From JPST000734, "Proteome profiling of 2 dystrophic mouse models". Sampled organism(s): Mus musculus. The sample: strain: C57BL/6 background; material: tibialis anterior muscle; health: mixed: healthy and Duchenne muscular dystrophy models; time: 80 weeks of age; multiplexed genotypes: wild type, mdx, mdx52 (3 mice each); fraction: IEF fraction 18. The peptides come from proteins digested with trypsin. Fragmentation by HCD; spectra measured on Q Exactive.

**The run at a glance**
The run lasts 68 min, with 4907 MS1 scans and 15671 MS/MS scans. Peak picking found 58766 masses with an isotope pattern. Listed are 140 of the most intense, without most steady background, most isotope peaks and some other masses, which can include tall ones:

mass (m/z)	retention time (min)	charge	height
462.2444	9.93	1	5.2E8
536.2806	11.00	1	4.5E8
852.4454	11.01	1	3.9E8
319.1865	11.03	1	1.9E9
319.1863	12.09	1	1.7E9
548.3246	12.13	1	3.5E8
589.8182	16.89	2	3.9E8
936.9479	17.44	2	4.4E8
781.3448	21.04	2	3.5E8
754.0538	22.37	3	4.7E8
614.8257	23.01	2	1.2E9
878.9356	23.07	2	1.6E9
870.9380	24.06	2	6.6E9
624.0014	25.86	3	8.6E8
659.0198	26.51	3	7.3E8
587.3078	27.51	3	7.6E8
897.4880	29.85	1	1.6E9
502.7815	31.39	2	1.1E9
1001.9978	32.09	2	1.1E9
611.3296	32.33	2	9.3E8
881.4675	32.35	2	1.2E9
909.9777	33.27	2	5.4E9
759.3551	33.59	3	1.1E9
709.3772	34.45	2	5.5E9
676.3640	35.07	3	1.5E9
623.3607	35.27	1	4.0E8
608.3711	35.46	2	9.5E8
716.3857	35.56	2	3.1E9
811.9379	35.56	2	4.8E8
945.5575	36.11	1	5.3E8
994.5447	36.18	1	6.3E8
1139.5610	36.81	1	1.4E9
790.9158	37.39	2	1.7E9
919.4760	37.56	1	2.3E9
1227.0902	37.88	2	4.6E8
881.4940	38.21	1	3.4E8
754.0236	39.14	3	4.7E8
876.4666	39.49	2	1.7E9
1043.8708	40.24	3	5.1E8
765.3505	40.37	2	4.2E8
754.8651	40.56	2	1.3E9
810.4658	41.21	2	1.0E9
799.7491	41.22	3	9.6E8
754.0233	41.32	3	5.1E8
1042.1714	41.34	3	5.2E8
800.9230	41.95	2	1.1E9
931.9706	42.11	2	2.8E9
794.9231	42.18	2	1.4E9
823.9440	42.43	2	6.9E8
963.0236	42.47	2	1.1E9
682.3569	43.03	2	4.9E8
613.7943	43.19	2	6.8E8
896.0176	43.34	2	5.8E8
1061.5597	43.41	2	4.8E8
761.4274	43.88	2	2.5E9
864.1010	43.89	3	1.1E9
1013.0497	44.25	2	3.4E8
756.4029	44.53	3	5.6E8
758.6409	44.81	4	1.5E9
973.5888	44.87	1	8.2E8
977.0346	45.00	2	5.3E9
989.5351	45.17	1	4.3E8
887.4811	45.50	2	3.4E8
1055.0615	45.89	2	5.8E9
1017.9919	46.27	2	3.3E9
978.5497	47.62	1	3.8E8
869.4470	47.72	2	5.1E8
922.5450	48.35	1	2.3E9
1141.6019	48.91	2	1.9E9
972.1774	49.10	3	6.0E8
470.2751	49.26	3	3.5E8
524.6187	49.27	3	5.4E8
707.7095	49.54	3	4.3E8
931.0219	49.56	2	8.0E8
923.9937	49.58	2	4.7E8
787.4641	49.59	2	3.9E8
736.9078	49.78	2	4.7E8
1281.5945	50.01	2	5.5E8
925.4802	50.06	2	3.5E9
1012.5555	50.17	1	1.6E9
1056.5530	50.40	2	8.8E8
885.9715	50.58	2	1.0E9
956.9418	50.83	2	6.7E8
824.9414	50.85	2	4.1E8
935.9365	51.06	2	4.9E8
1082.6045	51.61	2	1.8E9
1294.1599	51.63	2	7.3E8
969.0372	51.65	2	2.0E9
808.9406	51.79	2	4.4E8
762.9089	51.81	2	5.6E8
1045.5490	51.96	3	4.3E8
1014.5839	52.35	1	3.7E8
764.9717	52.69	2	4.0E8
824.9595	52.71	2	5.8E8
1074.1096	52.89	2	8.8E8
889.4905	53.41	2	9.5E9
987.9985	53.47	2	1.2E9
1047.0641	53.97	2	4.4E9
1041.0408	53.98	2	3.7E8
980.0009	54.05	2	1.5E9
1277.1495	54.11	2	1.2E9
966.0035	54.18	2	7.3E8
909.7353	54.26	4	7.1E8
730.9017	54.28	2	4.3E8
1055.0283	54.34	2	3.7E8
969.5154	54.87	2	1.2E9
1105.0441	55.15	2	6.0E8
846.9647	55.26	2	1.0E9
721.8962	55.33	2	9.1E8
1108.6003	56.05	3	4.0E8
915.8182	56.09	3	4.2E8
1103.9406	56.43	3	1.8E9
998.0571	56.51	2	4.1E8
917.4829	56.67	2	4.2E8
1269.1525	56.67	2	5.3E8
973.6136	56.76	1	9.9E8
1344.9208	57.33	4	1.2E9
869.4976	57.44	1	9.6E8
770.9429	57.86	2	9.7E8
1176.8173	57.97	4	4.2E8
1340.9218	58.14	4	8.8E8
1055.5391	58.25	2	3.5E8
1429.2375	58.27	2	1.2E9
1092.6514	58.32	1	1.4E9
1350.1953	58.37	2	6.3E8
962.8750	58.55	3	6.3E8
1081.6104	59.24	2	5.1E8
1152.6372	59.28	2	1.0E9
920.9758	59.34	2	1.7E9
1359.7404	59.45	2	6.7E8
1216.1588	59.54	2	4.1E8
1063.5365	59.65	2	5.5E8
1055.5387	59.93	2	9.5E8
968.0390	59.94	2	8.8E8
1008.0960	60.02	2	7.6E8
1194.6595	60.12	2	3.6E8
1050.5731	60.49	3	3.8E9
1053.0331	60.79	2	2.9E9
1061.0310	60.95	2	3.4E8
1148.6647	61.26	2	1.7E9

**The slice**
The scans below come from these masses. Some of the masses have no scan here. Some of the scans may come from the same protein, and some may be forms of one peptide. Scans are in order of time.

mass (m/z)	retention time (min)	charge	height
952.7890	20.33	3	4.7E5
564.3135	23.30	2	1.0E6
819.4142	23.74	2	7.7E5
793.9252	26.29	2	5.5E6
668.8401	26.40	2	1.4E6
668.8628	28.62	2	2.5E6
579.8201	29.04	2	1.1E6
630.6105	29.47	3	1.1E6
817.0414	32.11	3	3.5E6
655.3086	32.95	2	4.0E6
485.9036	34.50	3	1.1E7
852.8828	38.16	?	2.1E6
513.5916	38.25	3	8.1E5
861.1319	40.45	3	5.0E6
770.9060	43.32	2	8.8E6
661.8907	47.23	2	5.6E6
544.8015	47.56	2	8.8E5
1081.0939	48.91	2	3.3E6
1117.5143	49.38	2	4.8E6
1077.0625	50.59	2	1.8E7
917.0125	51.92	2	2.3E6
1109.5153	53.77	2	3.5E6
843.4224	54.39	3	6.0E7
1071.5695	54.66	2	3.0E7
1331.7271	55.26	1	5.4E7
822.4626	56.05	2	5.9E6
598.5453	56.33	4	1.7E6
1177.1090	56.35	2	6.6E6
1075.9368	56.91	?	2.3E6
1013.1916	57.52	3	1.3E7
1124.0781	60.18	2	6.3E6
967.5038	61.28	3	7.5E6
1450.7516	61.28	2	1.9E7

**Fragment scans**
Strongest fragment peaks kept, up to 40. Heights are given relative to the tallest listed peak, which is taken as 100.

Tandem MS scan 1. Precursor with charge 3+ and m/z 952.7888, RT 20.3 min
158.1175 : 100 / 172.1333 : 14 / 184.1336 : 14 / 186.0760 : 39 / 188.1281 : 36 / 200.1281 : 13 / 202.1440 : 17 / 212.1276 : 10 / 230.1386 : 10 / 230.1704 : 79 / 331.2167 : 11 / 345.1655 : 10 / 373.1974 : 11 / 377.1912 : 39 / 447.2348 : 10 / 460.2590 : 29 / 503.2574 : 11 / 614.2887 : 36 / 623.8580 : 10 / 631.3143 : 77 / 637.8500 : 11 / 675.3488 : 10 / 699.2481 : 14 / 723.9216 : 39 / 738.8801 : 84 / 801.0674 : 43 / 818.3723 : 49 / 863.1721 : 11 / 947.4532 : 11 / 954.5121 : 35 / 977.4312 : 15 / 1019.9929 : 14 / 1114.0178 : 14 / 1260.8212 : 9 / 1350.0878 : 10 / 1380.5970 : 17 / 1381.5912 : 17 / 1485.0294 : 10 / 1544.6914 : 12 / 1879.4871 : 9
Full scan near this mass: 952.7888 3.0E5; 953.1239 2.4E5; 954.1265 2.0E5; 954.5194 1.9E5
Peptide call: (tmt)-TENEDK(tmt)VSDSASASSGSDQGPSSR [90%]
Assignments: 230.1704 intact tag; 331.2167 b1+; 460.2590 b2+; 503.2574 y5+; 614.2887 y6-NH3+; 631.3143 y6+; 637.8500 b7++; 738.8801 b9++; 818.3723 b5+; 977.4312 y10+; 1019.9929 y19++; 1380.5970 y15+; 1381.5912 y15+ isotope

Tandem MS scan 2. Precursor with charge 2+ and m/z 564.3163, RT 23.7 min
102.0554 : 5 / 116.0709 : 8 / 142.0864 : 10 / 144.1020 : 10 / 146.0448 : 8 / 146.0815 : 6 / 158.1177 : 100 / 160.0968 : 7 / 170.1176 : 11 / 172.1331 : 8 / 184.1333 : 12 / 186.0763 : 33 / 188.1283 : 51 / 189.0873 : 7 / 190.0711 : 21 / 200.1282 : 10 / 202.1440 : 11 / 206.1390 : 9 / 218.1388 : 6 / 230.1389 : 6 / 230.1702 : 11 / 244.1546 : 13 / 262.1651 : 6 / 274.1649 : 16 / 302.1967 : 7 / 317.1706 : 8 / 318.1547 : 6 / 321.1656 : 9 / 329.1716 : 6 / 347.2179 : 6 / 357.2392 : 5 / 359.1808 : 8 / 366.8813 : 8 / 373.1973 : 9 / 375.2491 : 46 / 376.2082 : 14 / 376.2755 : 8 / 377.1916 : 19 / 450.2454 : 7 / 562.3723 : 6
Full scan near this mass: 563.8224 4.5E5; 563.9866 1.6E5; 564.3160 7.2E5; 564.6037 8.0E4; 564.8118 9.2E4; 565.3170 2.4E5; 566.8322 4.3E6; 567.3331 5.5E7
Peptide call: not identified

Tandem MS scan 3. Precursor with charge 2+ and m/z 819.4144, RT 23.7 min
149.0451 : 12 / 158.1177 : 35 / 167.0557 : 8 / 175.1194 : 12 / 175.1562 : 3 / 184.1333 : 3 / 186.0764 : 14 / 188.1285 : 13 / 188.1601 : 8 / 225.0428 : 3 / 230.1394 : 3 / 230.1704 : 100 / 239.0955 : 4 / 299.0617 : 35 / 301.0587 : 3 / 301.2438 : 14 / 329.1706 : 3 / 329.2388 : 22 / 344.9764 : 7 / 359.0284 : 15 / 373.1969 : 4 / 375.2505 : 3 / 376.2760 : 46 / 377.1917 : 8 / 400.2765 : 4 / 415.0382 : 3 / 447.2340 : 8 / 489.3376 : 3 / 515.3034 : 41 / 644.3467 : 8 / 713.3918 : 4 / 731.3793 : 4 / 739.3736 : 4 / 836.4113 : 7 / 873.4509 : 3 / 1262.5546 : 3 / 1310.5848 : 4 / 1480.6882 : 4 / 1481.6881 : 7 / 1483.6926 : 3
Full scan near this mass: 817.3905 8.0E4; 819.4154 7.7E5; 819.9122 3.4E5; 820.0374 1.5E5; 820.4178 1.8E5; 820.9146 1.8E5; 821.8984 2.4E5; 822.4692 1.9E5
Peptide call: (tmt)-VADESAANC(cam)DK(tmt) [99%]
Assignments: 230.1704 intact tag; 301.2438 a1+; 329.2388 b1+; 376.2760 y1+; 400.2765 b2+; 515.3034 b3+; 644.3467 b4+; 731.3793 b5+; 836.4113 y5+; 873.4509 b7+; 1262.5546 b10+

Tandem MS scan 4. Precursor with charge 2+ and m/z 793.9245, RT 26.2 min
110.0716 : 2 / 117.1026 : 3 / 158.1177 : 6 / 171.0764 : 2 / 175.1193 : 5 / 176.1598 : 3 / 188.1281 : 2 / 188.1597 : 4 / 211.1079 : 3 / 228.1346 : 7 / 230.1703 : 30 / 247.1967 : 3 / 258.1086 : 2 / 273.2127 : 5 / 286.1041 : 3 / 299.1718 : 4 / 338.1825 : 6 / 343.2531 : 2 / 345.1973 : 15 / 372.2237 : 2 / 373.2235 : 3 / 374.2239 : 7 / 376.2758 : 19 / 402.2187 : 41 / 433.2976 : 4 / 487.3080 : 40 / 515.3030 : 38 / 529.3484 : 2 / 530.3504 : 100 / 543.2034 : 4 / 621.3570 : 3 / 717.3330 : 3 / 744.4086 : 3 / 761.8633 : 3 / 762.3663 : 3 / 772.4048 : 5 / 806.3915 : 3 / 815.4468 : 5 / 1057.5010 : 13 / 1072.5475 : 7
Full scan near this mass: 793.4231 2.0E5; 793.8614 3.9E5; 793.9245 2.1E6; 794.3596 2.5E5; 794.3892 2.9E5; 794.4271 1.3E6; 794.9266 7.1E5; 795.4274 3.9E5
Peptide call: (tmt)-DGIP(ox)GSP(ox)GDPGK(tmt) [70%]; or another sequence or form [30%]
Assignments: 171.0764 internal P(ox)G; 230.1703 intact tag; 258.1086 internal P(ox)GS; 286.1041 internal P(ox)GD; 345.1973 b1+; 374.2239 a2+; 376.2758 y1+; 402.2187 b2+; 433.2976 y2+; 487.3080 a3+; 515.3030 b3+; 530.3504 y3+; 543.2034 internal P(ox)GSP(ox)GD; 744.4086 a6+; 772.4048 b6+; 815.4468 y6+; 1057.5010 b9+; 1072.5475 y9+

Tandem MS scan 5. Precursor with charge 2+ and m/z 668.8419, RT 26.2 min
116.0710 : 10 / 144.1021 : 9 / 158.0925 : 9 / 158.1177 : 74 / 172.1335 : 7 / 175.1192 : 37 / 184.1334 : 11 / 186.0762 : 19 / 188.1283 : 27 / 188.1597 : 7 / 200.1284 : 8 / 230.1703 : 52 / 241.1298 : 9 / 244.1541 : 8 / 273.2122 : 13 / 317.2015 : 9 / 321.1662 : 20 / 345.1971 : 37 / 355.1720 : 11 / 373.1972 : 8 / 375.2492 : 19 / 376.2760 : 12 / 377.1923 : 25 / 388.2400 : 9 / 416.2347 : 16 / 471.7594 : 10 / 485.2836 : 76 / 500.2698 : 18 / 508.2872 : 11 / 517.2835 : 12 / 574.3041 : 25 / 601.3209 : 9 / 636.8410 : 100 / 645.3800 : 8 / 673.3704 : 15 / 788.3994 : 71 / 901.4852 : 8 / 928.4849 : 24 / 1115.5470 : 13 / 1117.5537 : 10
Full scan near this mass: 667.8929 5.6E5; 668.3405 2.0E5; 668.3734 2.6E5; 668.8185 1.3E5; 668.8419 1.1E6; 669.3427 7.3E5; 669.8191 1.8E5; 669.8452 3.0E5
Peptide call: (tmt)-DATGVDINM(ox)R [99%]
Assignments: 158.0925 y1-NH3+; 175.1192 y1+; 230.1703 intact tag; 317.2015 a1+; 345.1971 b1+; 388.2400 a2+; 416.2347 b2+; 485.2836 y4-CH4SO+; 517.2835 b3+; 574.3041 b4+; 636.8410 precursor-CH4SO++; 645.3800 a5+; 673.3704 b5+; 788.3994 b6+; 901.4852 b7+; 928.4849 y9-CH4SO+

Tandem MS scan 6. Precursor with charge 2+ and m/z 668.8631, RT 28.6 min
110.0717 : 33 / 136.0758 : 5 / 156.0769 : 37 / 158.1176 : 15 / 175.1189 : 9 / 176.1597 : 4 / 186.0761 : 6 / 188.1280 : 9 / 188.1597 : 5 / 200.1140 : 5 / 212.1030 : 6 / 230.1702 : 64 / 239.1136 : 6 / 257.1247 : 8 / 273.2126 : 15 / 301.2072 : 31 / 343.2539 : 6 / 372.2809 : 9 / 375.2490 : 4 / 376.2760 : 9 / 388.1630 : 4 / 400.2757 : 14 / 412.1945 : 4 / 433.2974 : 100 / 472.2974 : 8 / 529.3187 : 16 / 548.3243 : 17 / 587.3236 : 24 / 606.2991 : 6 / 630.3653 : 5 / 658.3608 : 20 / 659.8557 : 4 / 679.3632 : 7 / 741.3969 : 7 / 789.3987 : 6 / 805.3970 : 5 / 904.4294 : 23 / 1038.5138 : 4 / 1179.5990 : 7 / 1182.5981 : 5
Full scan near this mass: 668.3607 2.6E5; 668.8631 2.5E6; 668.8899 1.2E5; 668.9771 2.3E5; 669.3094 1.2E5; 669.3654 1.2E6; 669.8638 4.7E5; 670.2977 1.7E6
Peptide call: (tmt)-AVEEMN(deam)GK(tmt) [99%]
Assignments: 230.1702 intact tag; 273.2126 a1+; 301.2072 b1+; 372.2809 a2+; 376.2760 y1+; 400.2757 b2+; 433.2974 y2+; 529.3187 b3+; 548.3243 y3+; 630.3653 a4+; 658.3608 b4+; 659.8557 precursor-H2O++; 679.3632 y4+; 789.3987 b5+; 904.4294 b6+

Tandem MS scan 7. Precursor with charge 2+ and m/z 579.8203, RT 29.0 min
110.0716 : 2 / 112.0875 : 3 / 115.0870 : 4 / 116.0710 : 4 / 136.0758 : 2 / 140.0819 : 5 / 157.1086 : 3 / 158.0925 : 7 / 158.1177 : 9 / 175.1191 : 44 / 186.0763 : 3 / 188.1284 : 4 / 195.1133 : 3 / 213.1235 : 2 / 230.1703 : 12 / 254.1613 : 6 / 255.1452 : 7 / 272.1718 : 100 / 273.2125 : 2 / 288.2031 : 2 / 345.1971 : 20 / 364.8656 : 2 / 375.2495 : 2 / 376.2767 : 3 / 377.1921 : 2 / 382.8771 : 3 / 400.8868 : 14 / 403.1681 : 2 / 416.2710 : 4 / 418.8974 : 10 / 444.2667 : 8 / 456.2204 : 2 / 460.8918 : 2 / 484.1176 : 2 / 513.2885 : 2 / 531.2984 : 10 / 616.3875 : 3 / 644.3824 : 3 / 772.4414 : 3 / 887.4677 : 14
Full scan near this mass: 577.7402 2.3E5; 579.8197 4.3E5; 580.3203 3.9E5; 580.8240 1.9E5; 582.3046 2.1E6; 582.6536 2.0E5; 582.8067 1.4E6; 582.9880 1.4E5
Peptide call: (tmt)-DVSLQDPR [99%]
Assignments: 112.0875 immonium R-NH3; 157.1086 y1-H2O+; 158.0925 y1-NH3+; 175.1191 y1+; 230.1703 intact tag; 254.1613 y2-H2O+; 255.1452 y2-NH3+; 272.1718 y2+; 345.1971 b1+; 416.2710 a2+; 444.2667 b2+; 513.2885 b3-H2O+; 531.2984 b3+; 616.3875 a4+; 644.3824 b4+; 772.4414 b5+; 887.4677 b6+

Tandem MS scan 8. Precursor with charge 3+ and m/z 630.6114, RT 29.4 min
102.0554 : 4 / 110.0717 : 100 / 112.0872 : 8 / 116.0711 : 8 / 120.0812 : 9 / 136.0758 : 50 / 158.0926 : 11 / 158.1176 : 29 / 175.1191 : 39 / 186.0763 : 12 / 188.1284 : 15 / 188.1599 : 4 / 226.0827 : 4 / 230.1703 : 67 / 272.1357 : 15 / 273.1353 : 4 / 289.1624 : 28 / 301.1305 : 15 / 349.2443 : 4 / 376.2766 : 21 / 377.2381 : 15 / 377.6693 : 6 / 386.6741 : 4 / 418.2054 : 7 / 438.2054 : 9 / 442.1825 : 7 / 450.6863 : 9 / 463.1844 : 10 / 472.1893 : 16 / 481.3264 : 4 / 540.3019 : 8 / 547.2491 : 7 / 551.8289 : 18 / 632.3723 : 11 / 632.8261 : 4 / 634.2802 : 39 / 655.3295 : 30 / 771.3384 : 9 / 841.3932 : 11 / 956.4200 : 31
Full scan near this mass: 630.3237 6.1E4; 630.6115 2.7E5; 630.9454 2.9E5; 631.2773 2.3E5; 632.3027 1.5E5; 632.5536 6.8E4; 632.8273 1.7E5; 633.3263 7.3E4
Peptide call: (tmt)-FYDADDYHSEENR [99%]
Assignments: 102.0554 immonium E; 110.0717 immonium H; 112.0872 immonium R-NH3; 120.0812 immonium F; 136.0758 immonium Y; 158.0926 y1-NH3+; 175.1191 y1+; 230.1703 intact tag; 272.1357 y2-NH3+; 273.1353 internal YH-CO; 289.1624 y2+; 301.1305 internal YH; 349.2443 a1+; 377.2381 b1+; 418.2054 y3+; 540.3019 b2+; 547.2491 y4+; 634.2802 y5+; 655.3295 b3+; 771.3384 y6+; 841.3932 b5+; 956.4200 b6+

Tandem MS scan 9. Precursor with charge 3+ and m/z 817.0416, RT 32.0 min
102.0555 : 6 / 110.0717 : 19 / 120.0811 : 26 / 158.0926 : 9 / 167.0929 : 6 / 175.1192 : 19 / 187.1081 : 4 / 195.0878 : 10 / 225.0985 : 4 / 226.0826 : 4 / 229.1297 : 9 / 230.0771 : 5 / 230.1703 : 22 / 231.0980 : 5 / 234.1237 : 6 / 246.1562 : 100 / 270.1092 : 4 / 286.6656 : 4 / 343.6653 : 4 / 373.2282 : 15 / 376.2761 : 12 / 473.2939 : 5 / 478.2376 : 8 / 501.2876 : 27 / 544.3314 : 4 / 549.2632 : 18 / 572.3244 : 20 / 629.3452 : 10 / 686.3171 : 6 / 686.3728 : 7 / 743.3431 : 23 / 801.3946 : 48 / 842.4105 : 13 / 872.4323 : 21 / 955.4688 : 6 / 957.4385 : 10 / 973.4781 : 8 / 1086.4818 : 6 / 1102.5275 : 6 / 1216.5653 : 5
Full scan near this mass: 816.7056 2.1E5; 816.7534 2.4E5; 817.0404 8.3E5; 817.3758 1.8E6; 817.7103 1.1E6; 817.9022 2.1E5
Peptide call: (tmt)-E(me)QAGGDATENFEDVGHSTDAR [90%]
Assignments: 102.0555 immonium E; 110.0717 immonium H; 120.0811 immonium F; 158.0926 y1-NH3+; 167.0929 internal GH-CO; 175.1192 y1+; 195.0878 internal GH; 225.0985 internal HS; 229.1297 y2-NH3+; 230.0771 internal GGD; 230.1703 intact tag; 231.0980 internal TE; 246.1562 y2+; 343.6653 y6++; 373.2282 b1+; 473.2939 a2+; 501.2876 b2+; 544.3314 a3+; 549.2632 y5+; 572.3244 b3+; 629.3452 b4+; 686.3171 y6+; 686.3728 b5+; 743.3431 y7+; 801.3946 b6+; 842.4105 y8+; 872.4323 b7+; 955.4688 b8-H2O+; 957.4385 y9+; 973.4781 b8+; 1086.4818 y10+; 1102.5275 b9+; 1216.5653 b10+

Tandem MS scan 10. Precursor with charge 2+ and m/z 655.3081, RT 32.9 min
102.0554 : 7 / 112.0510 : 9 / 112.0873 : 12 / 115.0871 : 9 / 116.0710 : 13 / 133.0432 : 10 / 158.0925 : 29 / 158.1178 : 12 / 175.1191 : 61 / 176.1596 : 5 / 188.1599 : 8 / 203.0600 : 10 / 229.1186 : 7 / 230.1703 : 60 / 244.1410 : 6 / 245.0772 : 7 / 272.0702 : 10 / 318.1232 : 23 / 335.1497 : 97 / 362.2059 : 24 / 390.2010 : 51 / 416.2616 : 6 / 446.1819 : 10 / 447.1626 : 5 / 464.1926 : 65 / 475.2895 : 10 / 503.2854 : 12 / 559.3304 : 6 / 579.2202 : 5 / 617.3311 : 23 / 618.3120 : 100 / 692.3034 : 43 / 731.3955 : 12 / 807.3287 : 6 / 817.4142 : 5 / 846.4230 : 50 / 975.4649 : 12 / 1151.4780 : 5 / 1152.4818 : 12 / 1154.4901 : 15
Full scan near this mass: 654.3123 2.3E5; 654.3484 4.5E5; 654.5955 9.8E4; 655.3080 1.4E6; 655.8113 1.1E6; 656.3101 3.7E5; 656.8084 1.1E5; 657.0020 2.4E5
Peptide call: (tmt)-C(cam)IDIDEC(cam)R [50%]; or (tmt)-C(cam)LDIDEC(cam)R [50%]
Assignments (best match): 102.0554 immonium E; 112.0873 immonium R-NH3; 133.0432 immonium C(cam); 158.0925 y1-NH3+; 175.1191 y1+; 229.1186 internal ID; 230.1703 intact tag; 245.0772 internal DE; 318.1232 y2-NH3+; 335.1497 y2+; 362.2059 a1+; 390.2010 b1+; 446.1819 y3-H2O+; 447.1626 y3-NH3+; 464.1926 y3+; 475.2895 a2+; 503.2854 b2+; 579.2202 y4+; 618.3120 b3+; 692.3034 y5+; 731.3955 b4+; 807.3287 y6+; 846.4230 b5+; 975.4649 b6+

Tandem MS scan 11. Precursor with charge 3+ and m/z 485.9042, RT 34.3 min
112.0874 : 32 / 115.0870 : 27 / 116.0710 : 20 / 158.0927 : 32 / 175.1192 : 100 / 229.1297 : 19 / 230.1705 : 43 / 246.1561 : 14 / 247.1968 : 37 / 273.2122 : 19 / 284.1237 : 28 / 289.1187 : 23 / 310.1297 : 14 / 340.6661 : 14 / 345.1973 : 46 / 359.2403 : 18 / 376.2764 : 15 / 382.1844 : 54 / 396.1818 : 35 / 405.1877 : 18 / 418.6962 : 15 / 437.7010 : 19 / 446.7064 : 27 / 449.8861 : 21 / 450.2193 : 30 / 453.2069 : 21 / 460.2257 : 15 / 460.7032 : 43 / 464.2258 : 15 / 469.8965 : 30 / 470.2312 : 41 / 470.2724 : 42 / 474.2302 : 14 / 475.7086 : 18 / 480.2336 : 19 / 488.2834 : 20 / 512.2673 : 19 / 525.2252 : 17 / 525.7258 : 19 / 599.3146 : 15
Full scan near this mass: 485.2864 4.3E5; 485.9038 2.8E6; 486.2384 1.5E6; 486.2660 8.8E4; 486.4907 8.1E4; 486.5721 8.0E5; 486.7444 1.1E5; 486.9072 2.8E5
Peptide call: (tmt)-DQSLQEELAR + a calcium ion in place of two protons (+37.947 Da) (site open) [30%]; or another sequence or form [70%]
Assignments: 112.0874 immonium R-NH3; 158.0927 y1-NH3+; 175.1192 y1+; 229.1297 y2-NH3+; 230.1705 intact tag; 246.1561 y2+; 345.1973 b1+; 359.2403 y3+; 480.2336 precursor-NH3+++

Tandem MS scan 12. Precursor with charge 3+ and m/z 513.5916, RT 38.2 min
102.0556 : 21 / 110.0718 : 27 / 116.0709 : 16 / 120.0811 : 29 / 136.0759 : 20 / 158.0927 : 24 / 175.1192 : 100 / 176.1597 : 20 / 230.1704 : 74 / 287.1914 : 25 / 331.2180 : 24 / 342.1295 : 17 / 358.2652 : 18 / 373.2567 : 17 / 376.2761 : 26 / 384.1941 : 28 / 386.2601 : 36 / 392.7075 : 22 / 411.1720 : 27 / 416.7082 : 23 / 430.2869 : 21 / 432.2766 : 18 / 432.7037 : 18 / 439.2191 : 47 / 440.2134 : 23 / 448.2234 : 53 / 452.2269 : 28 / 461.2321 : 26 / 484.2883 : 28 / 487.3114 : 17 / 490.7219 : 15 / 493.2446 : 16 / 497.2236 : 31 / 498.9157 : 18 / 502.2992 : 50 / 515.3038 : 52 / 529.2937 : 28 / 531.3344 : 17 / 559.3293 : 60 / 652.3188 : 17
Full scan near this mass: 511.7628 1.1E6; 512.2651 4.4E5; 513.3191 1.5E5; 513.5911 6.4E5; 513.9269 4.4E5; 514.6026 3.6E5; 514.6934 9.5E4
Peptide call: (tmt)-TVEVPEDEVVR with a calcium ion in place of two protons (+37.947 Da); the site is not settled [90%]
Assignments: 102.0556 immonium E; 158.0927 y1-NH3+; 175.1192 y1+; 230.1704 intact tag; 331.2180 b1+; 373.2567 y3+; 430.2869 b2+; 484.2883 y4-H2O+; 490.7219 y8++; 502.2992 y4+; 531.3344 a3+; 559.3293 b3+

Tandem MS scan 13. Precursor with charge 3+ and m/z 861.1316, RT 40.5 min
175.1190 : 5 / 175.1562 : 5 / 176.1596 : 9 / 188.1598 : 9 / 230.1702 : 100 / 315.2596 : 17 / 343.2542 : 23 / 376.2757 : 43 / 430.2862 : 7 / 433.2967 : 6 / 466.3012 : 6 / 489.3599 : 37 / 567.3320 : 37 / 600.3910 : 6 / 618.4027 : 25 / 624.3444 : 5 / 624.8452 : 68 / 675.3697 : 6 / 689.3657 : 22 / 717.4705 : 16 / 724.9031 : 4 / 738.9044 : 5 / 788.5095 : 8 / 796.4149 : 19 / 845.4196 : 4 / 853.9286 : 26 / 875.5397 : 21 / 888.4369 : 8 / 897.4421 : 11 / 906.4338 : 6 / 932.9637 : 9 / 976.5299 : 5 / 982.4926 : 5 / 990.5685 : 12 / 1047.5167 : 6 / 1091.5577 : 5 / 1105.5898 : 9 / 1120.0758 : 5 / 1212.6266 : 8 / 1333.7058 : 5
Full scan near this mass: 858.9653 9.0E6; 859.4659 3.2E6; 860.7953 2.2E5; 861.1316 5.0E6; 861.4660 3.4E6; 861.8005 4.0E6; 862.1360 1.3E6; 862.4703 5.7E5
Peptide call: (tmt)-ISSGK(tmt)SDDEVDDSAVELK(tmt) [99%]
Assignments: 230.1702 intact tag; 315.2596 a1+; 343.2542 b1+; 376.2757 y1+; 430.2862 b2+; 466.3012 b5++; 489.3599 y2+; 567.3320 b7++; 600.3910 y3-H2O+; 618.4027 y3+; 624.8452 b8++; 689.3657 b9++; 717.4705 y4+; 738.9044 b10++; 788.5095 y5+; 796.4149 b11++; 845.4196 b12-NH3++; 853.9286 b12++; 875.5397 y6+; 888.4369 b13-H2O++; 897.4421 b13++; 932.9637 b14++; 982.4926 b15++; 990.5685 y7+; 1105.5898 y8+; 1120.0758 y17++; 1333.7058 y10+

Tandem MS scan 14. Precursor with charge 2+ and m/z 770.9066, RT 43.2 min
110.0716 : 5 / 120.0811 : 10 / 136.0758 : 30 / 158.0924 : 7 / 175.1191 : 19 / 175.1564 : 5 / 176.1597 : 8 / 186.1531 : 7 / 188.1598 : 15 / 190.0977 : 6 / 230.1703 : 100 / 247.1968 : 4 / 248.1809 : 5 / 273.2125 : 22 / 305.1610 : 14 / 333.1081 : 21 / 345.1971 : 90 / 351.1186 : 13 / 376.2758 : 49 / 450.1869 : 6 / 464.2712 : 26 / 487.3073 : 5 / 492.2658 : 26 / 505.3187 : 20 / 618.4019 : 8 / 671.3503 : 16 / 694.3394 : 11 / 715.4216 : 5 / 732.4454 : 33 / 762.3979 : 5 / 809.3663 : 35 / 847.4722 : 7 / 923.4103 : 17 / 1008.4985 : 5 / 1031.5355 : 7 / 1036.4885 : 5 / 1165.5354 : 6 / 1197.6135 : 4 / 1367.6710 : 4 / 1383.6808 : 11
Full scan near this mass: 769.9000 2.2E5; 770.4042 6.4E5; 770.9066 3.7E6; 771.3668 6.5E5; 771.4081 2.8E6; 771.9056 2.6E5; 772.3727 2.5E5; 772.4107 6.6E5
Peptide call: (tmt)-DFW(ox)DNLEK(tmt) [90%]
Assignments: 120.0811 immonium F; 230.1703 intact tag; 345.1971 b1+; 376.2758 y1+; 464.2712 a2+; 487.3073 y2-H2O+; 492.2658 b2+; 505.3187 y2+; 618.4019 y3+; 694.3394 b3+; 715.4216 y4-NH3+; 732.4454 y4+; 762.3979 precursor-NH3++; 809.3663 b4+; 847.4722 y5+; 923.4103 b5+; 1008.4985 a6+; 1031.5355 y6-H2O+; 1036.4885 b6+; 1165.5354 b7+

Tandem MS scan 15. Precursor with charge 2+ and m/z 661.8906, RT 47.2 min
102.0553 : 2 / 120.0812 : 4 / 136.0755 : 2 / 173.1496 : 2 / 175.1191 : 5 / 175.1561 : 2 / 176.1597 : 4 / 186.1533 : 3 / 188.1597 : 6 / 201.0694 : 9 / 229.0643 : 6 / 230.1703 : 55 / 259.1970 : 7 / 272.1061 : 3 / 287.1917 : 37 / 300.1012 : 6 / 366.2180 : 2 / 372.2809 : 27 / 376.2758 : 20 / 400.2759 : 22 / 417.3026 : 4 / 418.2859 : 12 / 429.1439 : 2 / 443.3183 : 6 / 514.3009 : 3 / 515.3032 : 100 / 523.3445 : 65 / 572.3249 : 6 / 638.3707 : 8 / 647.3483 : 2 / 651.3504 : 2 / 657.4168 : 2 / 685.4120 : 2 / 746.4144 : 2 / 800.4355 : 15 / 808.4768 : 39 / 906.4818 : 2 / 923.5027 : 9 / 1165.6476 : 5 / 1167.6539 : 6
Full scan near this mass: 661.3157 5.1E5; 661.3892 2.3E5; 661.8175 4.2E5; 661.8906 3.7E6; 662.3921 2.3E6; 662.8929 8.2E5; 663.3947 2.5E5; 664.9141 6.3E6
Peptide call: (tmt)-GIN(deam)GIDFK(tmt) [99%]
Assignments: 120.0812 immonium F; 230.1703 intact tag; 259.1970 a1+; 287.1917 b1+; 372.2809 a2+; 376.2758 y1+; 400.2759 b2+; 515.3032 b3+; 523.3445 y2+; 572.3249 b4+; 638.3707 y3+; 657.4168 a5+; 685.4120 b5+; 800.4355 b6+; 808.4768 y5+; 906.4818 y6-NH3+; 923.5027 y6+

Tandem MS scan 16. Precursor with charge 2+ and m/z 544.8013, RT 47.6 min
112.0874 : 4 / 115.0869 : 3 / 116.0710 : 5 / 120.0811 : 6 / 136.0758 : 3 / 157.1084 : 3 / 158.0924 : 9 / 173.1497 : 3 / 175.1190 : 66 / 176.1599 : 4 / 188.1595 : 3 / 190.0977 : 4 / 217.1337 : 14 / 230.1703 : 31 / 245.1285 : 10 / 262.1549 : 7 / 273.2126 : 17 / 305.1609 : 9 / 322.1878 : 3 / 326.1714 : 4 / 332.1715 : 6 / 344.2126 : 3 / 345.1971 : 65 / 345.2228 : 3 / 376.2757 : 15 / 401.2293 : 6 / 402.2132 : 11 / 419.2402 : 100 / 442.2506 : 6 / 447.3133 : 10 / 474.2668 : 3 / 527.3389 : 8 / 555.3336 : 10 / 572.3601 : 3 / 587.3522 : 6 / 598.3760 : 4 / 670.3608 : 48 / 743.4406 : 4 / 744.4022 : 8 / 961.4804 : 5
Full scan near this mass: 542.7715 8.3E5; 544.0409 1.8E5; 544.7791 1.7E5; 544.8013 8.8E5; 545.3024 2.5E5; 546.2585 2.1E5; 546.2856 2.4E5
Peptide call: (tmt)-DPLDPFR [98%]
Assignments: 112.0874 immonium R-NH3; 120.0811 immonium F; 157.1084 y1-H2O+; 158.0924 y1-NH3+; 175.1190 y1+; 217.1337 internal PF-CO; 230.1703 intact tag; 245.1285 internal PF; 305.1609 y2-NH3+; 322.1878 y2+; 326.1714 internal PLD; 345.1971 b1+; 401.2293 y3-H2O+; 402.2132 y3-NH3+; 419.2402 y3+; 442.2506 b2+; 527.3389 a3+; 555.3336 b3+; 670.3608 b4+; 744.4022 y6+

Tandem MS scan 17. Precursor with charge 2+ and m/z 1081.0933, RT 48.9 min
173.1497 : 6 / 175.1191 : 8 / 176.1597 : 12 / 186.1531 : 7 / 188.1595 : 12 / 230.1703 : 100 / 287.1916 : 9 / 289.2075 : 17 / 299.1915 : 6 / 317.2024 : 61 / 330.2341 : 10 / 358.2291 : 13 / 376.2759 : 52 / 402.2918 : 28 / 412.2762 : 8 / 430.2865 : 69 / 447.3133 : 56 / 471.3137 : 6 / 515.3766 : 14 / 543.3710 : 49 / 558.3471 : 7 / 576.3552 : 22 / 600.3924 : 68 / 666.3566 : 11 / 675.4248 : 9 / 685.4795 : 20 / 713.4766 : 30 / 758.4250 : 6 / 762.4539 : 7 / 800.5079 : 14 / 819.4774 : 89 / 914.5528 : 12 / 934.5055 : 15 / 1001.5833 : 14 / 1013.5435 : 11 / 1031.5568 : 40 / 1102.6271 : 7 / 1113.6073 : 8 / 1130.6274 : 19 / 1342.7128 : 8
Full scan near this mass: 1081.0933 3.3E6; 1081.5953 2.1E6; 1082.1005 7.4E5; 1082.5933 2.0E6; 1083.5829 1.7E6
Peptide call: (tmt)-SLLGLSNSEPN(deam)GSVEAK(tmt) [99%]
Assignments: 230.1703 intact tag; 289.2075 a1+; 317.2024 b1+; 376.2759 y1+; 402.2918 a2+; 412.2762 b2-H2O+; 430.2865 b2+; 447.3133 y2+; 515.3766 a3+; 543.3710 b3+; 558.3471 y3-H2O+; 576.3552 y3+; 600.3924 b4+; 675.4248 y4+; 685.4795 a5+; 713.4766 b5+; 762.4539 y5+; 800.5079 b6+; 819.4774 y6+; 914.5528 b7+; 934.5055 y7+; 1001.5833 b8+; 1013.5435 y8-H2O+; 1031.5568 y8+; 1102.6271 a9+; 1113.6073 b9-NH3+; 1130.6274 b9+; 1342.7128 b11+

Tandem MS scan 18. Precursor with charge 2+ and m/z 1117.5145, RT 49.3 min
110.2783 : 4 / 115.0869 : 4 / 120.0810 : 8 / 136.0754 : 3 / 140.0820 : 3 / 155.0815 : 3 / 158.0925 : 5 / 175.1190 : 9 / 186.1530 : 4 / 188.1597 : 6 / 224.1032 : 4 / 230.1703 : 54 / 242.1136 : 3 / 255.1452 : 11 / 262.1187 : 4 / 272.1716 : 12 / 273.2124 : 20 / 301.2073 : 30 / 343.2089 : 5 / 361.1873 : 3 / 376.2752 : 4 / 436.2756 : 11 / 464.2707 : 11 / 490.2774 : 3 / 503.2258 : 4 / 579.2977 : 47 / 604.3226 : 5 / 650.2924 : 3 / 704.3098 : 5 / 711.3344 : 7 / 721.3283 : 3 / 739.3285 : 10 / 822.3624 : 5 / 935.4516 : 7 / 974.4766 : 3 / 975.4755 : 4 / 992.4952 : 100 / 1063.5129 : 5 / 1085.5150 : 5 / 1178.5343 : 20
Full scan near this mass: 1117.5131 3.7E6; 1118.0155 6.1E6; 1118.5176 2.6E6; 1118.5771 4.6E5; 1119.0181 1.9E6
Peptide call: (tmt)-AYDC(cam)M(ox)LQDPGSFNFAPR [99%]
Assignments: 120.0810 immonium F; 136.0754 immonium Y; 155.0815 internal PG; 158.0925 y1-NH3+; 175.1190 y1+; 224.1032 internal PGS-H2O; 230.1703 intact tag; 242.1136 internal PGS; 255.1452 y2-NH3+; 262.1187 internal FN; 272.1716 y2+; 273.2124 a1+; 301.2073 b1+; 343.2089 y3+; 436.2756 a2+; 464.2707 b2+; 490.2774 y4+; 503.2258 internal PGSFN; 579.2977 b3+; 604.3226 y5+; 650.2924 internal PGSFNF; 711.3344 a4+; 739.3285 b4+; 822.3624 b5-CH4SO+; 935.4516 b6-CH4SO+; 974.4766 y9-H2O+; 975.4755 y9-NH3+; 992.4952 y9+; 1063.5129 b7-CH4SO+; 1085.5150 precursor-CH4SO++; 1178.5343 b8-CH4SO+

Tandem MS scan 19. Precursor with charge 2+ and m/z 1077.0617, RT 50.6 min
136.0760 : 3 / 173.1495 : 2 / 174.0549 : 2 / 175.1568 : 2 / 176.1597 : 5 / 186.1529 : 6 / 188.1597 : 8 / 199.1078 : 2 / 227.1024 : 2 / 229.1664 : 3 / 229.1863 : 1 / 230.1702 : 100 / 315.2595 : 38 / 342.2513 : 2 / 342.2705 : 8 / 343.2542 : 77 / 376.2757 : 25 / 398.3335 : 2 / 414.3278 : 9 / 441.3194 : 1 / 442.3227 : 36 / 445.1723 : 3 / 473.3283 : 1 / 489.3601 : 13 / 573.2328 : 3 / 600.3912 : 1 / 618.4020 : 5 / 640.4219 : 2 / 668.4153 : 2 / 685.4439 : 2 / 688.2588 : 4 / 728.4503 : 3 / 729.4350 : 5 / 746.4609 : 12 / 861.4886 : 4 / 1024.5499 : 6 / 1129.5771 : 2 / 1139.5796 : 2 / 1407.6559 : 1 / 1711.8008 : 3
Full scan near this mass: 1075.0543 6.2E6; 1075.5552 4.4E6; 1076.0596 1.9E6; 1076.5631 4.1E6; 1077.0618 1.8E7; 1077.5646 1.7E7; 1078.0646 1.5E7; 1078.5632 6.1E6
Peptide call: (tmt)-IVPEW(diox)QDYDQEIK(tmt) [90%]
Assignments: 136.0760 immonium Y; 199.1078 internal PE-CO; 227.1024 internal PE; 230.1702 intact tag; 315.2595 a1+; 343.2542 b1+; 376.2757 y1+; 414.3278 a2+; 442.3227 b2+; 445.1723 internal PEW(diox); 489.3601 y2+; 573.2328 internal PEW(diox)Q; 600.3912 y3-H2O+; 618.4020 y3+; 640.4219 a4+; 668.4153 b4+; 688.2588 internal PEW(diox)QD; 728.4503 y4-H2O+; 729.4350 y4-NH3+; 746.4609 y4+; 861.4886 y5+; 1024.5499 y6+; 1129.5771 b7+; 1139.5796 y7+; 1407.6559 b9+; 1711.8008 y11+

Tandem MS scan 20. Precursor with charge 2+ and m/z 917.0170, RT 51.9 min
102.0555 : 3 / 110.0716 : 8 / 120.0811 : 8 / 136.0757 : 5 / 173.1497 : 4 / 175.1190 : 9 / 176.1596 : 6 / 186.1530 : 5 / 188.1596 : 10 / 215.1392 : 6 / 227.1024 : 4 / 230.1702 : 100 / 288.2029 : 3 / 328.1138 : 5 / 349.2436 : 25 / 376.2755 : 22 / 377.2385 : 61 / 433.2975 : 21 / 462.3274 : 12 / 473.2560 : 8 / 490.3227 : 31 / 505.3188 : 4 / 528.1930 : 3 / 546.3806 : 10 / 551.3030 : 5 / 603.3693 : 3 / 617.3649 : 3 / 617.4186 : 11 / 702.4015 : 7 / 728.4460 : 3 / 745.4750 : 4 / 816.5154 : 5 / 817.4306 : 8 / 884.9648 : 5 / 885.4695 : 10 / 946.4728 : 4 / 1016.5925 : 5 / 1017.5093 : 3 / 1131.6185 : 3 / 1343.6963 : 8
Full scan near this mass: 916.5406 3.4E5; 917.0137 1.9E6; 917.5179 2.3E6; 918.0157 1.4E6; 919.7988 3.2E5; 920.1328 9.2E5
Peptide call: (tmt)-FLPDDEAAQALGK(tmt) [99%]
Assignments: 102.0555 immonium E; 120.0811 immonium F; 230.1702 intact tag; 328.1138 internal PDD; 349.2436 a1+; 376.2755 y1+; 377.2385 b1+; 433.2975 y2+; 462.3274 a2+; 490.3227 b2+; 528.1930 internal PDDEA; 546.3806 y3+; 617.4186 y4+; 702.4015 b4+; 728.4460 y5-NH3+; 745.4750 y5+; 816.5154 y6+; 817.4306 b5+; 946.4728 b6+; 1016.5925 y8+; 1017.5093 b7+; 1131.6185 y9+; 1343.6963 y11+

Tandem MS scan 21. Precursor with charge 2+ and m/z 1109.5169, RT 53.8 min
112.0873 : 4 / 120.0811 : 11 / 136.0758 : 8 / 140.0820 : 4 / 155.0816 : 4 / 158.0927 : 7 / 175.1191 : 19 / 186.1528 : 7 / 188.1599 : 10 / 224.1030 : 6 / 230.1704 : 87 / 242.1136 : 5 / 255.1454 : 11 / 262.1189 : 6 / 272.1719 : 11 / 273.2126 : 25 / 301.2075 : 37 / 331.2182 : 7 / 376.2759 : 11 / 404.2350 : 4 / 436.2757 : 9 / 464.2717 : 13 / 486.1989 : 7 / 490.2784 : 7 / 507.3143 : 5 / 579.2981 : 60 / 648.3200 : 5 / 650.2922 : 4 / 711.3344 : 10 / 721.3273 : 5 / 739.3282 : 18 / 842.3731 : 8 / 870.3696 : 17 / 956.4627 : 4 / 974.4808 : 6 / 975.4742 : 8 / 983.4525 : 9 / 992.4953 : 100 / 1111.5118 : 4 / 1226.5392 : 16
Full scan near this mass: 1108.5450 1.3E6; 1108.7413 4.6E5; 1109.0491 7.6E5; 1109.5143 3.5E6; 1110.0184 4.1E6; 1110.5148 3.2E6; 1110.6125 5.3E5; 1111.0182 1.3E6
Against scan 18, the neutral mass is about 16.00 Da lighter. Recurring here: scan 18's b1+, b2+, b3+, b4+, y1+, y2+, y4+ and y9+.
Peptide call: (tmt)-AYDC(cam)MLQDPGSFNFAPR [99%]
Assignments: 112.0873 immonium R-NH3; 120.0811 immonium F; 136.0758 immonium Y; 155.0816 internal PG; 158.0927 y1-NH3+; 175.1191 y1+; 224.1030 internal PGS-H2O; 230.1704 intact tag; 242.1136 internal PGS; 255.1454 y2-NH3+; 262.1189 internal FN; 272.1719 y2+; 273.2126 a1+; 301.2075 b1+; 436.2757 a2+; 464.2717 b2+; 490.2784 y4+; 579.2981 b3+; 650.2922 internal PGSFNF; 711.3344 a4+; 739.3282 b4+; 842.3731 a5+; 870.3696 b5+; 974.4808 y9-H2O+; 975.4742 y9-NH3+; 983.4525 b6+; 992.4953 y9+; 1111.5118 b7+; 1226.5392 b8+

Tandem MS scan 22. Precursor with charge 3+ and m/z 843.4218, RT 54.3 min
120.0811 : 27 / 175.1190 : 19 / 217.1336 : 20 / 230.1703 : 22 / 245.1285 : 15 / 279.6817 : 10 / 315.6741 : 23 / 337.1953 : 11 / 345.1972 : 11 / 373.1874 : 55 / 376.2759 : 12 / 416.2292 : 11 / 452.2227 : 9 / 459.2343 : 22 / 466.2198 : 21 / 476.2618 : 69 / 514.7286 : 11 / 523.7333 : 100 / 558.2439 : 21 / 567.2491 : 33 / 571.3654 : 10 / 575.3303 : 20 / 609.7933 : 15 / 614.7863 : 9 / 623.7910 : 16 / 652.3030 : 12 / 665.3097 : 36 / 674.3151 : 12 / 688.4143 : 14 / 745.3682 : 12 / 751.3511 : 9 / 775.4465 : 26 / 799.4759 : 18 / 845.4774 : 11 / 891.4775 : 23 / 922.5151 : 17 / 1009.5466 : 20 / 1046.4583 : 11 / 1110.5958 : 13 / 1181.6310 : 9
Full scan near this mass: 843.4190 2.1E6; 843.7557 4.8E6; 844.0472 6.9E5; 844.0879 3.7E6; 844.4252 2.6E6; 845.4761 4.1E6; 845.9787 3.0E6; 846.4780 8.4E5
Peptide call: (tmt)-ERDDGEDSLTATSFSLVPFGR [99%]
Assignments: 120.0811 immonium F; 175.1190 y1+; 217.1336 internal PF-CO; 230.1703 intact tag; 245.1285 internal PF; 315.6741 b3++; 373.1874 b4++; 459.2343 y4-NH3+; 466.2198 b6++; 476.2618 y4+; 514.7286 b7-H2O++; 523.7333 b7++; 558.2439 b8-H2O++; 567.2491 b8++; 575.3303 y5+; 614.7863 b9-H2O++; 623.7910 b9++; 665.3097 b10-H2O++; 674.3151 b10++; 688.4143 y6+; 745.3682 b4+; 751.3511 b12-H2O++; 775.4465 y7+; 922.5151 y8+; 1009.5466 y9+; 1046.4583 b7+; 1110.5958 y10+; 1181.6310 y11+

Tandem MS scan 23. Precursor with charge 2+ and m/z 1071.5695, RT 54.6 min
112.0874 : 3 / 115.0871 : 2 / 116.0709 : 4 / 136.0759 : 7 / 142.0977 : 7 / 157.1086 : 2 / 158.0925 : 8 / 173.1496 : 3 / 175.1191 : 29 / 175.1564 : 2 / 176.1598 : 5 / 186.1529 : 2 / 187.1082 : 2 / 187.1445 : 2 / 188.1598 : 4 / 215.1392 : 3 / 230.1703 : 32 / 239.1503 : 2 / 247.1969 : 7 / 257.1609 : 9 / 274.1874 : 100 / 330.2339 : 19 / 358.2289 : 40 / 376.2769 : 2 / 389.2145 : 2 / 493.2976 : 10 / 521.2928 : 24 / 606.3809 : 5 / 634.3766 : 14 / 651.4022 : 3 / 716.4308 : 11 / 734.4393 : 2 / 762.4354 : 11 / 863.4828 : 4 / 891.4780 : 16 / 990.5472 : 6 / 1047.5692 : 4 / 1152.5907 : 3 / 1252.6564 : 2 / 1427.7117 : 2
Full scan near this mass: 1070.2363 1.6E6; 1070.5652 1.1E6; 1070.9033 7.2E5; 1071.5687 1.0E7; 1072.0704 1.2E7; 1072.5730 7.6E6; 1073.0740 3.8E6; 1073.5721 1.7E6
Peptide call: (tmt)-QYLQEVGYTDTILDVR [99%]
Assignments: 112.0874 immonium R-NH3; 136.0759 immonium Y; 157.1086 y1-H2O+; 158.0925 y1-NH3+; 175.1191 y1+; 187.1445 internal TI-CO; 215.1392 internal TI; 230.1703 intact tag; 257.1609 y2-NH3+; 274.1874 y2+; 330.2339 a1+; 358.2289 b1+; 389.2145 y3+; 493.2976 a2+; 521.2928 b2+; 606.3809 a3+; 634.3766 b3+; 716.4308 y6+; 734.4393 a4+; 762.4354 b4+; 863.4828 a5+; 891.4780 b5+; 990.5472 b6+; 1047.5692 b7+; 1152.5907 y10+

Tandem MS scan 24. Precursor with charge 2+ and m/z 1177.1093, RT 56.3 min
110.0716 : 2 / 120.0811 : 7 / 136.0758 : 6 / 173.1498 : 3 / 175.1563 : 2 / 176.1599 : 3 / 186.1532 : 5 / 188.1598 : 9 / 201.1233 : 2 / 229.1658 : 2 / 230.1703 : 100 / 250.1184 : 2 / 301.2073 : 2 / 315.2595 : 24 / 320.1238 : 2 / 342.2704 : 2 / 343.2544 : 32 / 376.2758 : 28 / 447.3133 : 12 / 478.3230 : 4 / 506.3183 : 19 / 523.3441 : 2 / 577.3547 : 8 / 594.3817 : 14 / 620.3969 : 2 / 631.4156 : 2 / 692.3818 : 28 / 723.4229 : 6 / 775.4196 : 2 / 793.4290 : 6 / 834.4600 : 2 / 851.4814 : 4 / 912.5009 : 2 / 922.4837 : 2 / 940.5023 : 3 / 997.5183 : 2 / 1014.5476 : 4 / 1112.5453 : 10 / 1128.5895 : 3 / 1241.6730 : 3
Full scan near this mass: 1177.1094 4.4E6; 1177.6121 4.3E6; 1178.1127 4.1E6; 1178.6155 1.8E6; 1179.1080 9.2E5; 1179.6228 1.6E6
Peptide call: (tmt)-IYADTFGDINYQEFAK(tmt) [99%]
Assignments: 120.0811 immonium F; 136.0758 immonium Y; 230.1703 intact tag; 315.2595 a1+; 320.1238 internal FGD; 343.2544 b1+; 376.2758 y1+; 447.3133 y2+; 478.3230 a2+; 506.3183 b2+; 577.3547 b3+; 594.3817 y3+; 692.3818 b4+; 723.4229 y4+; 775.4196 b5-H2O+; 793.4290 b5+; 834.4600 y5-NH3+; 851.4814 y5+; 912.5009 a6+; 922.4837 b6-H2O+; 940.5023 b6+; 997.5183 b7+; 1014.5476 y6+; 1112.5453 b8+; 1128.5895 y7+; 1241.6730 y8+

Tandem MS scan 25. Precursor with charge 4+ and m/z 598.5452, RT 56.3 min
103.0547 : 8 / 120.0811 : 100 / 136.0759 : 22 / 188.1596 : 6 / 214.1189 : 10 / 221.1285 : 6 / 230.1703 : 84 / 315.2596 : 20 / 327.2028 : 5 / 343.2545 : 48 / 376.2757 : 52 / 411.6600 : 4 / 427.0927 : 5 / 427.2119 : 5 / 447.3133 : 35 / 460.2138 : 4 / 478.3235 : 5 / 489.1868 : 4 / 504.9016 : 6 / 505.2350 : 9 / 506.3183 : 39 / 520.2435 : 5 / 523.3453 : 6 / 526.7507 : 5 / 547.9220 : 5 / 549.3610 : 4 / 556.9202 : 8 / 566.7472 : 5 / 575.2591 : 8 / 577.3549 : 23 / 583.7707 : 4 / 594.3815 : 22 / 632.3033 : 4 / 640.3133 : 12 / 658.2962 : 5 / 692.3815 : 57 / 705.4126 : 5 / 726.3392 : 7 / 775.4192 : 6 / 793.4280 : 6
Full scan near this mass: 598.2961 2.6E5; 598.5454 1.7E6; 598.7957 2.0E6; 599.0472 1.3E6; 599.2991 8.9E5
Compared with scan 24, the neutral mass is about 37.95 Da heavier. The peaks in common include scan 24's b1+, b2+, b3+, b4+, b5+, y1+, y2+ and y3+.
Peptide call: (tmt)-IYADTFGDINYQEFAK(tmt) + a calcium ion in place of two protons (+37.947 Da) (site open) [90%]
Assignments: 120.0811 immonium F; 136.0759 immonium Y; 230.1703 intact tag; 315.2596 a1+; 343.2545 b1+; 376.2757 y1+; 447.3133 y2+; 478.3235 a2+; 506.3183 b2+; 526.7507 y6++; 549.3610 a3+; 575.2591 y7-NH3++; 577.3549 b3+; 583.7707 y7++; 594.3815 y3+; 640.3133 y8++; 692.3815 b4+; 726.3392 y10++; 775.4192 b5-H2O+; 793.4280 b5+

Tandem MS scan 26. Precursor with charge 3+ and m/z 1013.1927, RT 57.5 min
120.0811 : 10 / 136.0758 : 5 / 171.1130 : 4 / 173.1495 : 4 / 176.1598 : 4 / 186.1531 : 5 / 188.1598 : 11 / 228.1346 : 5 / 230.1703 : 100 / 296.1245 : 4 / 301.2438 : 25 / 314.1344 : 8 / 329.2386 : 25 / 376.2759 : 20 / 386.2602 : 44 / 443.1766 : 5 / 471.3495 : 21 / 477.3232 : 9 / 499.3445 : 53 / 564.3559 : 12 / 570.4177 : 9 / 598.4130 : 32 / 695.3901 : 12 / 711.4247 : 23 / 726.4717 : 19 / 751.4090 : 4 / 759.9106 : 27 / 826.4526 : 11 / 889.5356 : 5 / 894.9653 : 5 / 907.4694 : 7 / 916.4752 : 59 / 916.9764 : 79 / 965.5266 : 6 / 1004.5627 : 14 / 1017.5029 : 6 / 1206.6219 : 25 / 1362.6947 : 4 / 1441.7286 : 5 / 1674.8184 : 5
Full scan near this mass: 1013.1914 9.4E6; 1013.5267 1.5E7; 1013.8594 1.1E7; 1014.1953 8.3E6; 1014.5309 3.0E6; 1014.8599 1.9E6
Peptide call: (tmt)-VGLVQYN(deam)SDPTDEFFLRDFSTK(tmt) [99%]
Assignments: 120.0811 immonium F; 136.0758 immonium Y; 171.1130 internal GL; 228.1346 internal VQ; 230.1703 intact tag; 296.1245 internal DPT-H2O; 301.2438 a1+; 314.1344 internal DPT; 329.2386 b1+; 376.2759 y1+; 386.2602 b2+; 443.1766 internal PTDE; 471.3495 a3+; 477.3232 y2+; 499.3445 b3+; 564.3559 y3+; 570.4177 a4+; 598.4130 b4+; 695.3901 y9++; 711.4247 y4+; 726.4717 b5+; 759.9106 y10++; 826.4526 y5+; 889.5356 b6+; 907.4694 y13-H2O++; 916.4752 y13++; 916.9764 y13++ isotope; 965.5266 y6-NH3+; 1004.5627 b7+; 1017.5029 y15++; 1206.6219 b9+

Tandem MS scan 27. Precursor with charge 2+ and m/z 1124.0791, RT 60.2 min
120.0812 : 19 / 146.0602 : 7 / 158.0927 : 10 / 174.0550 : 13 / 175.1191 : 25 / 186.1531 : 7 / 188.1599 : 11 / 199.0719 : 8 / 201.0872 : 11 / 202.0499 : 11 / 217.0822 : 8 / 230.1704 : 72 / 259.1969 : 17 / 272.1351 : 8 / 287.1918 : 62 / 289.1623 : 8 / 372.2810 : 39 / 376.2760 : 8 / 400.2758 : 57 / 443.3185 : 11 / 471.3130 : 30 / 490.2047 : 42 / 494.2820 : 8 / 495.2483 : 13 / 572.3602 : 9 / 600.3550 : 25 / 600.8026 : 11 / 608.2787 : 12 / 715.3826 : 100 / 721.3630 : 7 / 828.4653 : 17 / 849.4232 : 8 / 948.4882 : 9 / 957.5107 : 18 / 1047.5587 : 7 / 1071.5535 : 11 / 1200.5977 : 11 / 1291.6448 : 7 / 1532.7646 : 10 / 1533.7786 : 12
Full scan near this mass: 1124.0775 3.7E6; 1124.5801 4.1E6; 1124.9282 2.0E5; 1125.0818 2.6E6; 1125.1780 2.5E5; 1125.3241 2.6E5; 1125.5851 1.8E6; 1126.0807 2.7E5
Peptide call: (tmt)-GLAEDIENEVVQITW(diox)NR [90%]
Assignments: 158.0927 y1-NH3+; 175.1191 y1+; 201.0872 internal AE; 230.1704 intact tag; 259.1969 a1+; 272.1351 y2-NH3+; 287.1918 b1+; 289.1623 y2+; 372.2810 a2+; 400.2758 b2+; 443.3185 a3+; 471.3130 b3+; 490.2047 y3-NH3+; 572.3602 a4+; 600.3550 b4+; 608.2787 y4+; 715.3826 b5+; 721.3630 y5+; 828.4653 b6+; 849.4232 y6+; 948.4882 y7+; 957.5107 b7+; 1047.5587 y8+; 1071.5535 b8+; 1200.5977 b9+; 1532.7646 y12+; 1533.7786 y12+ isotope

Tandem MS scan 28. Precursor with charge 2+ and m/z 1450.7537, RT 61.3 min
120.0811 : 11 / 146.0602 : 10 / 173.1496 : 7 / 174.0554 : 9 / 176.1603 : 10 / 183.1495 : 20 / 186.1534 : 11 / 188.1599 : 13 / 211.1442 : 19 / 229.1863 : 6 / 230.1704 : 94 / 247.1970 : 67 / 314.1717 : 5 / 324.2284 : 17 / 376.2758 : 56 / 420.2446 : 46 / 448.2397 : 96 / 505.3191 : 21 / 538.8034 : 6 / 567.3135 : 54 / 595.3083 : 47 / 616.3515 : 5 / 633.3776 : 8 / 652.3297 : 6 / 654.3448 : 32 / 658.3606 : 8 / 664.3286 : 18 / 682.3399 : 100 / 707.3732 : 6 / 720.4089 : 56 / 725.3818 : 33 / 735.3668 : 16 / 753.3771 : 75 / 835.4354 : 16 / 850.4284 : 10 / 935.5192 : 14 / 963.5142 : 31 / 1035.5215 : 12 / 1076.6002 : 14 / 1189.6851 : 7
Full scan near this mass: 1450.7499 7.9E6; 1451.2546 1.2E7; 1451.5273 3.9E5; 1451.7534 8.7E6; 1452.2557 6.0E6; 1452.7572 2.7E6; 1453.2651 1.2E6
Peptide call: (tmt)-W(diox)FSAPLLLEASEFLAEDSQEK(tmt) [90%]
Assignments: 120.0811 immonium F; 183.1495 internal PL-CO; 211.1442 internal PL; 230.1704 intact tag; 314.1717 internal LEA; 324.2284 internal PLL; 376.2758 y1+; 420.2446 a1+; 448.2397 b1+; 505.3191 y2+; 567.3135 a2+; 595.3083 b2+; 616.3515 y3-NH3+; 633.3776 y3+; 654.3448 a3+; 664.3286 b3-H2O+; 682.3399 b3+; 720.4089 y4+; 725.3818 a4+; 735.3668 b4-H2O+; 753.3771 b4+; 835.4354 y5+; 850.4284 b5+; 935.5192 a6+; 963.5142 b6+; 1035.5215 y7+; 1076.6002 b7+; 1189.6851 b8+

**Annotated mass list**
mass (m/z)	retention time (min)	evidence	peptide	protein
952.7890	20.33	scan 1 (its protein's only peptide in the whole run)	(tmt)-TENEDK(tmt)VSDSASASSGSDQGPSSR	Tubgcp5 (rests on one peptide)
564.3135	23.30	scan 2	unassigned	-
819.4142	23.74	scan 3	(tmt)-VADESAANC(cam)DK(tmt)	Alb
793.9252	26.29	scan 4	(tmt)-DGIP(ox)GSP(ox)GDPGK(tmt) (uncertain)	Col6a3, if the peptide is right
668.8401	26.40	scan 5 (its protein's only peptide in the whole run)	(tmt)-DATGVDINM(ox)R	Adcy2 (rests on one peptide)
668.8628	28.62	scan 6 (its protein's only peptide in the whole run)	(tmt)-AVEEMN(deam)GK(tmt)	Pabpc4 (rests on one peptide)
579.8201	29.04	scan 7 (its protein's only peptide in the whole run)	(tmt)-DVSLQDPR	Map4k2 (rests on one peptide)
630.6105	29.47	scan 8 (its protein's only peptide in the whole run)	(tmt)-FYDADDYHSEENR	Idnk (rests on one peptide)
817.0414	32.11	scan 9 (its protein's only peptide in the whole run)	(tmt)-E(me)QAGGDATENFEDVGHSTDAR	Cyb5a (rests on one peptide)
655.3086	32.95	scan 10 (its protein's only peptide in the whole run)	(tmt)-C(cam)IDIDEC(cam)R (I or L uncertain)	Ltbp4 (or a close relative) (rests on one peptide)
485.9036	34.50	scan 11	(tmt)-DQSLQEELAR, carrying a calcium ion in place of two protons (+37.947 Da) at an undetermined site (only a guess)	Actn2, if the peptide is right
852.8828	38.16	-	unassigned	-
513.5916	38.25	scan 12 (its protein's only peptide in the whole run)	(tmt)-TVEVPEDEVVR with a calcium ion in place of two protons (+37.947 Da); the site is not settled	Mtdh (rests on one peptide)
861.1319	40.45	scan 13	(tmt)-ISSGK(tmt)SDDEVDDSAVELK(tmt)	Col6a3
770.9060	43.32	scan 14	(tmt)-DFW(ox)DNLEK(tmt)	Apoa1
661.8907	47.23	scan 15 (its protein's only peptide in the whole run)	(tmt)-GIN(deam)GIDFK(tmt)	Cert1 (rests on one peptide)
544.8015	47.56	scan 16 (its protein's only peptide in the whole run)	(tmt)-DPLDPFR	Lama5 (rests on one peptide)
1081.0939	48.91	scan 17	(tmt)-SLLGLSNSEPN(deam)GSVEAK(tmt)	Strn3
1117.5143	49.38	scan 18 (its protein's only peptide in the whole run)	(tmt)-AYDC(cam)M(ox)LQDPGSFNFAPR	Svil (rests on one peptide)
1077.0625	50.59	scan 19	(tmt)-IVPEW(diox)QDYDQEIK(tmt)	Uggt1
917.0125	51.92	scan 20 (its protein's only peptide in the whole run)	(tmt)-FLPDDEAAQALGK(tmt)	Cul9 (rests on one peptide)
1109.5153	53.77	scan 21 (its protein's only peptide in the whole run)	(tmt)-AYDC(cam)MLQDPGSFNFAPR	Svil (rests on one peptide)
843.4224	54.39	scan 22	(tmt)-ERDDGEDSLTATSFSLVPFGR	Mlf1
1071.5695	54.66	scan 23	(tmt)-QYLQEVGYTDTILDVR	Strn3
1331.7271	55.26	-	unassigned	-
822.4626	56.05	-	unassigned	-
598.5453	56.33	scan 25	(tmt)-IYADTFGDINYQEFAK(tmt), carrying a calcium ion in place of two protons (+37.947 Da) at an undetermined site	Eftud2
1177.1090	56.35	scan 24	(tmt)-IYADTFGDINYQEFAK(tmt)	Eftud2
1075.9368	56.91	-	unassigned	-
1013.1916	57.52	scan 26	(tmt)-VGLVQYN(deam)SDPTDEFFLRDFSTK(tmt)	Col6a3
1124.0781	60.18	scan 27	(tmt)-GLAEDIENEVVQITW(diox)NR	Eftud2
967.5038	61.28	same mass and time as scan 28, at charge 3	(tmt)-W(diox)FSAPLLLEASEFLAEDSQEK(tmt)	Uggt1
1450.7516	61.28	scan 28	(tmt)-W(diox)FSAPLLLEASEFLAEDSQEK(tmt)	Uggt1

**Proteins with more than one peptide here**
- Scans 13 and 26: 2 peptides of Collagen alpha-3(VI) chain (Col6a3, E9PWQ3). These scans cover residues 1340-1357 and 1675-1696 of its 3284 residues. Scan 4 may belong here too.
- Scans 17 and 23: 2 peptides of Striatin-3 (Strn3, Q9ERG2). These scans cover residues 181-196 and 202-218 of its 796 residues.
- Scans 19 and 28: 2 peptides of UDP-glucose:glycoprotein glucosyltransferase 1 (Uggt1, Q6P5E4). These scans cover residues 55-75 and 1509-1521 of its 1551 residues.
- Scans 24, 25 and 27: 2 peptides of 116 kDa U5 small nuclear ribonucleoprotein component (Eftud2, O08810). These scans cover residues 325-340 and 694-710 of its 971 residues.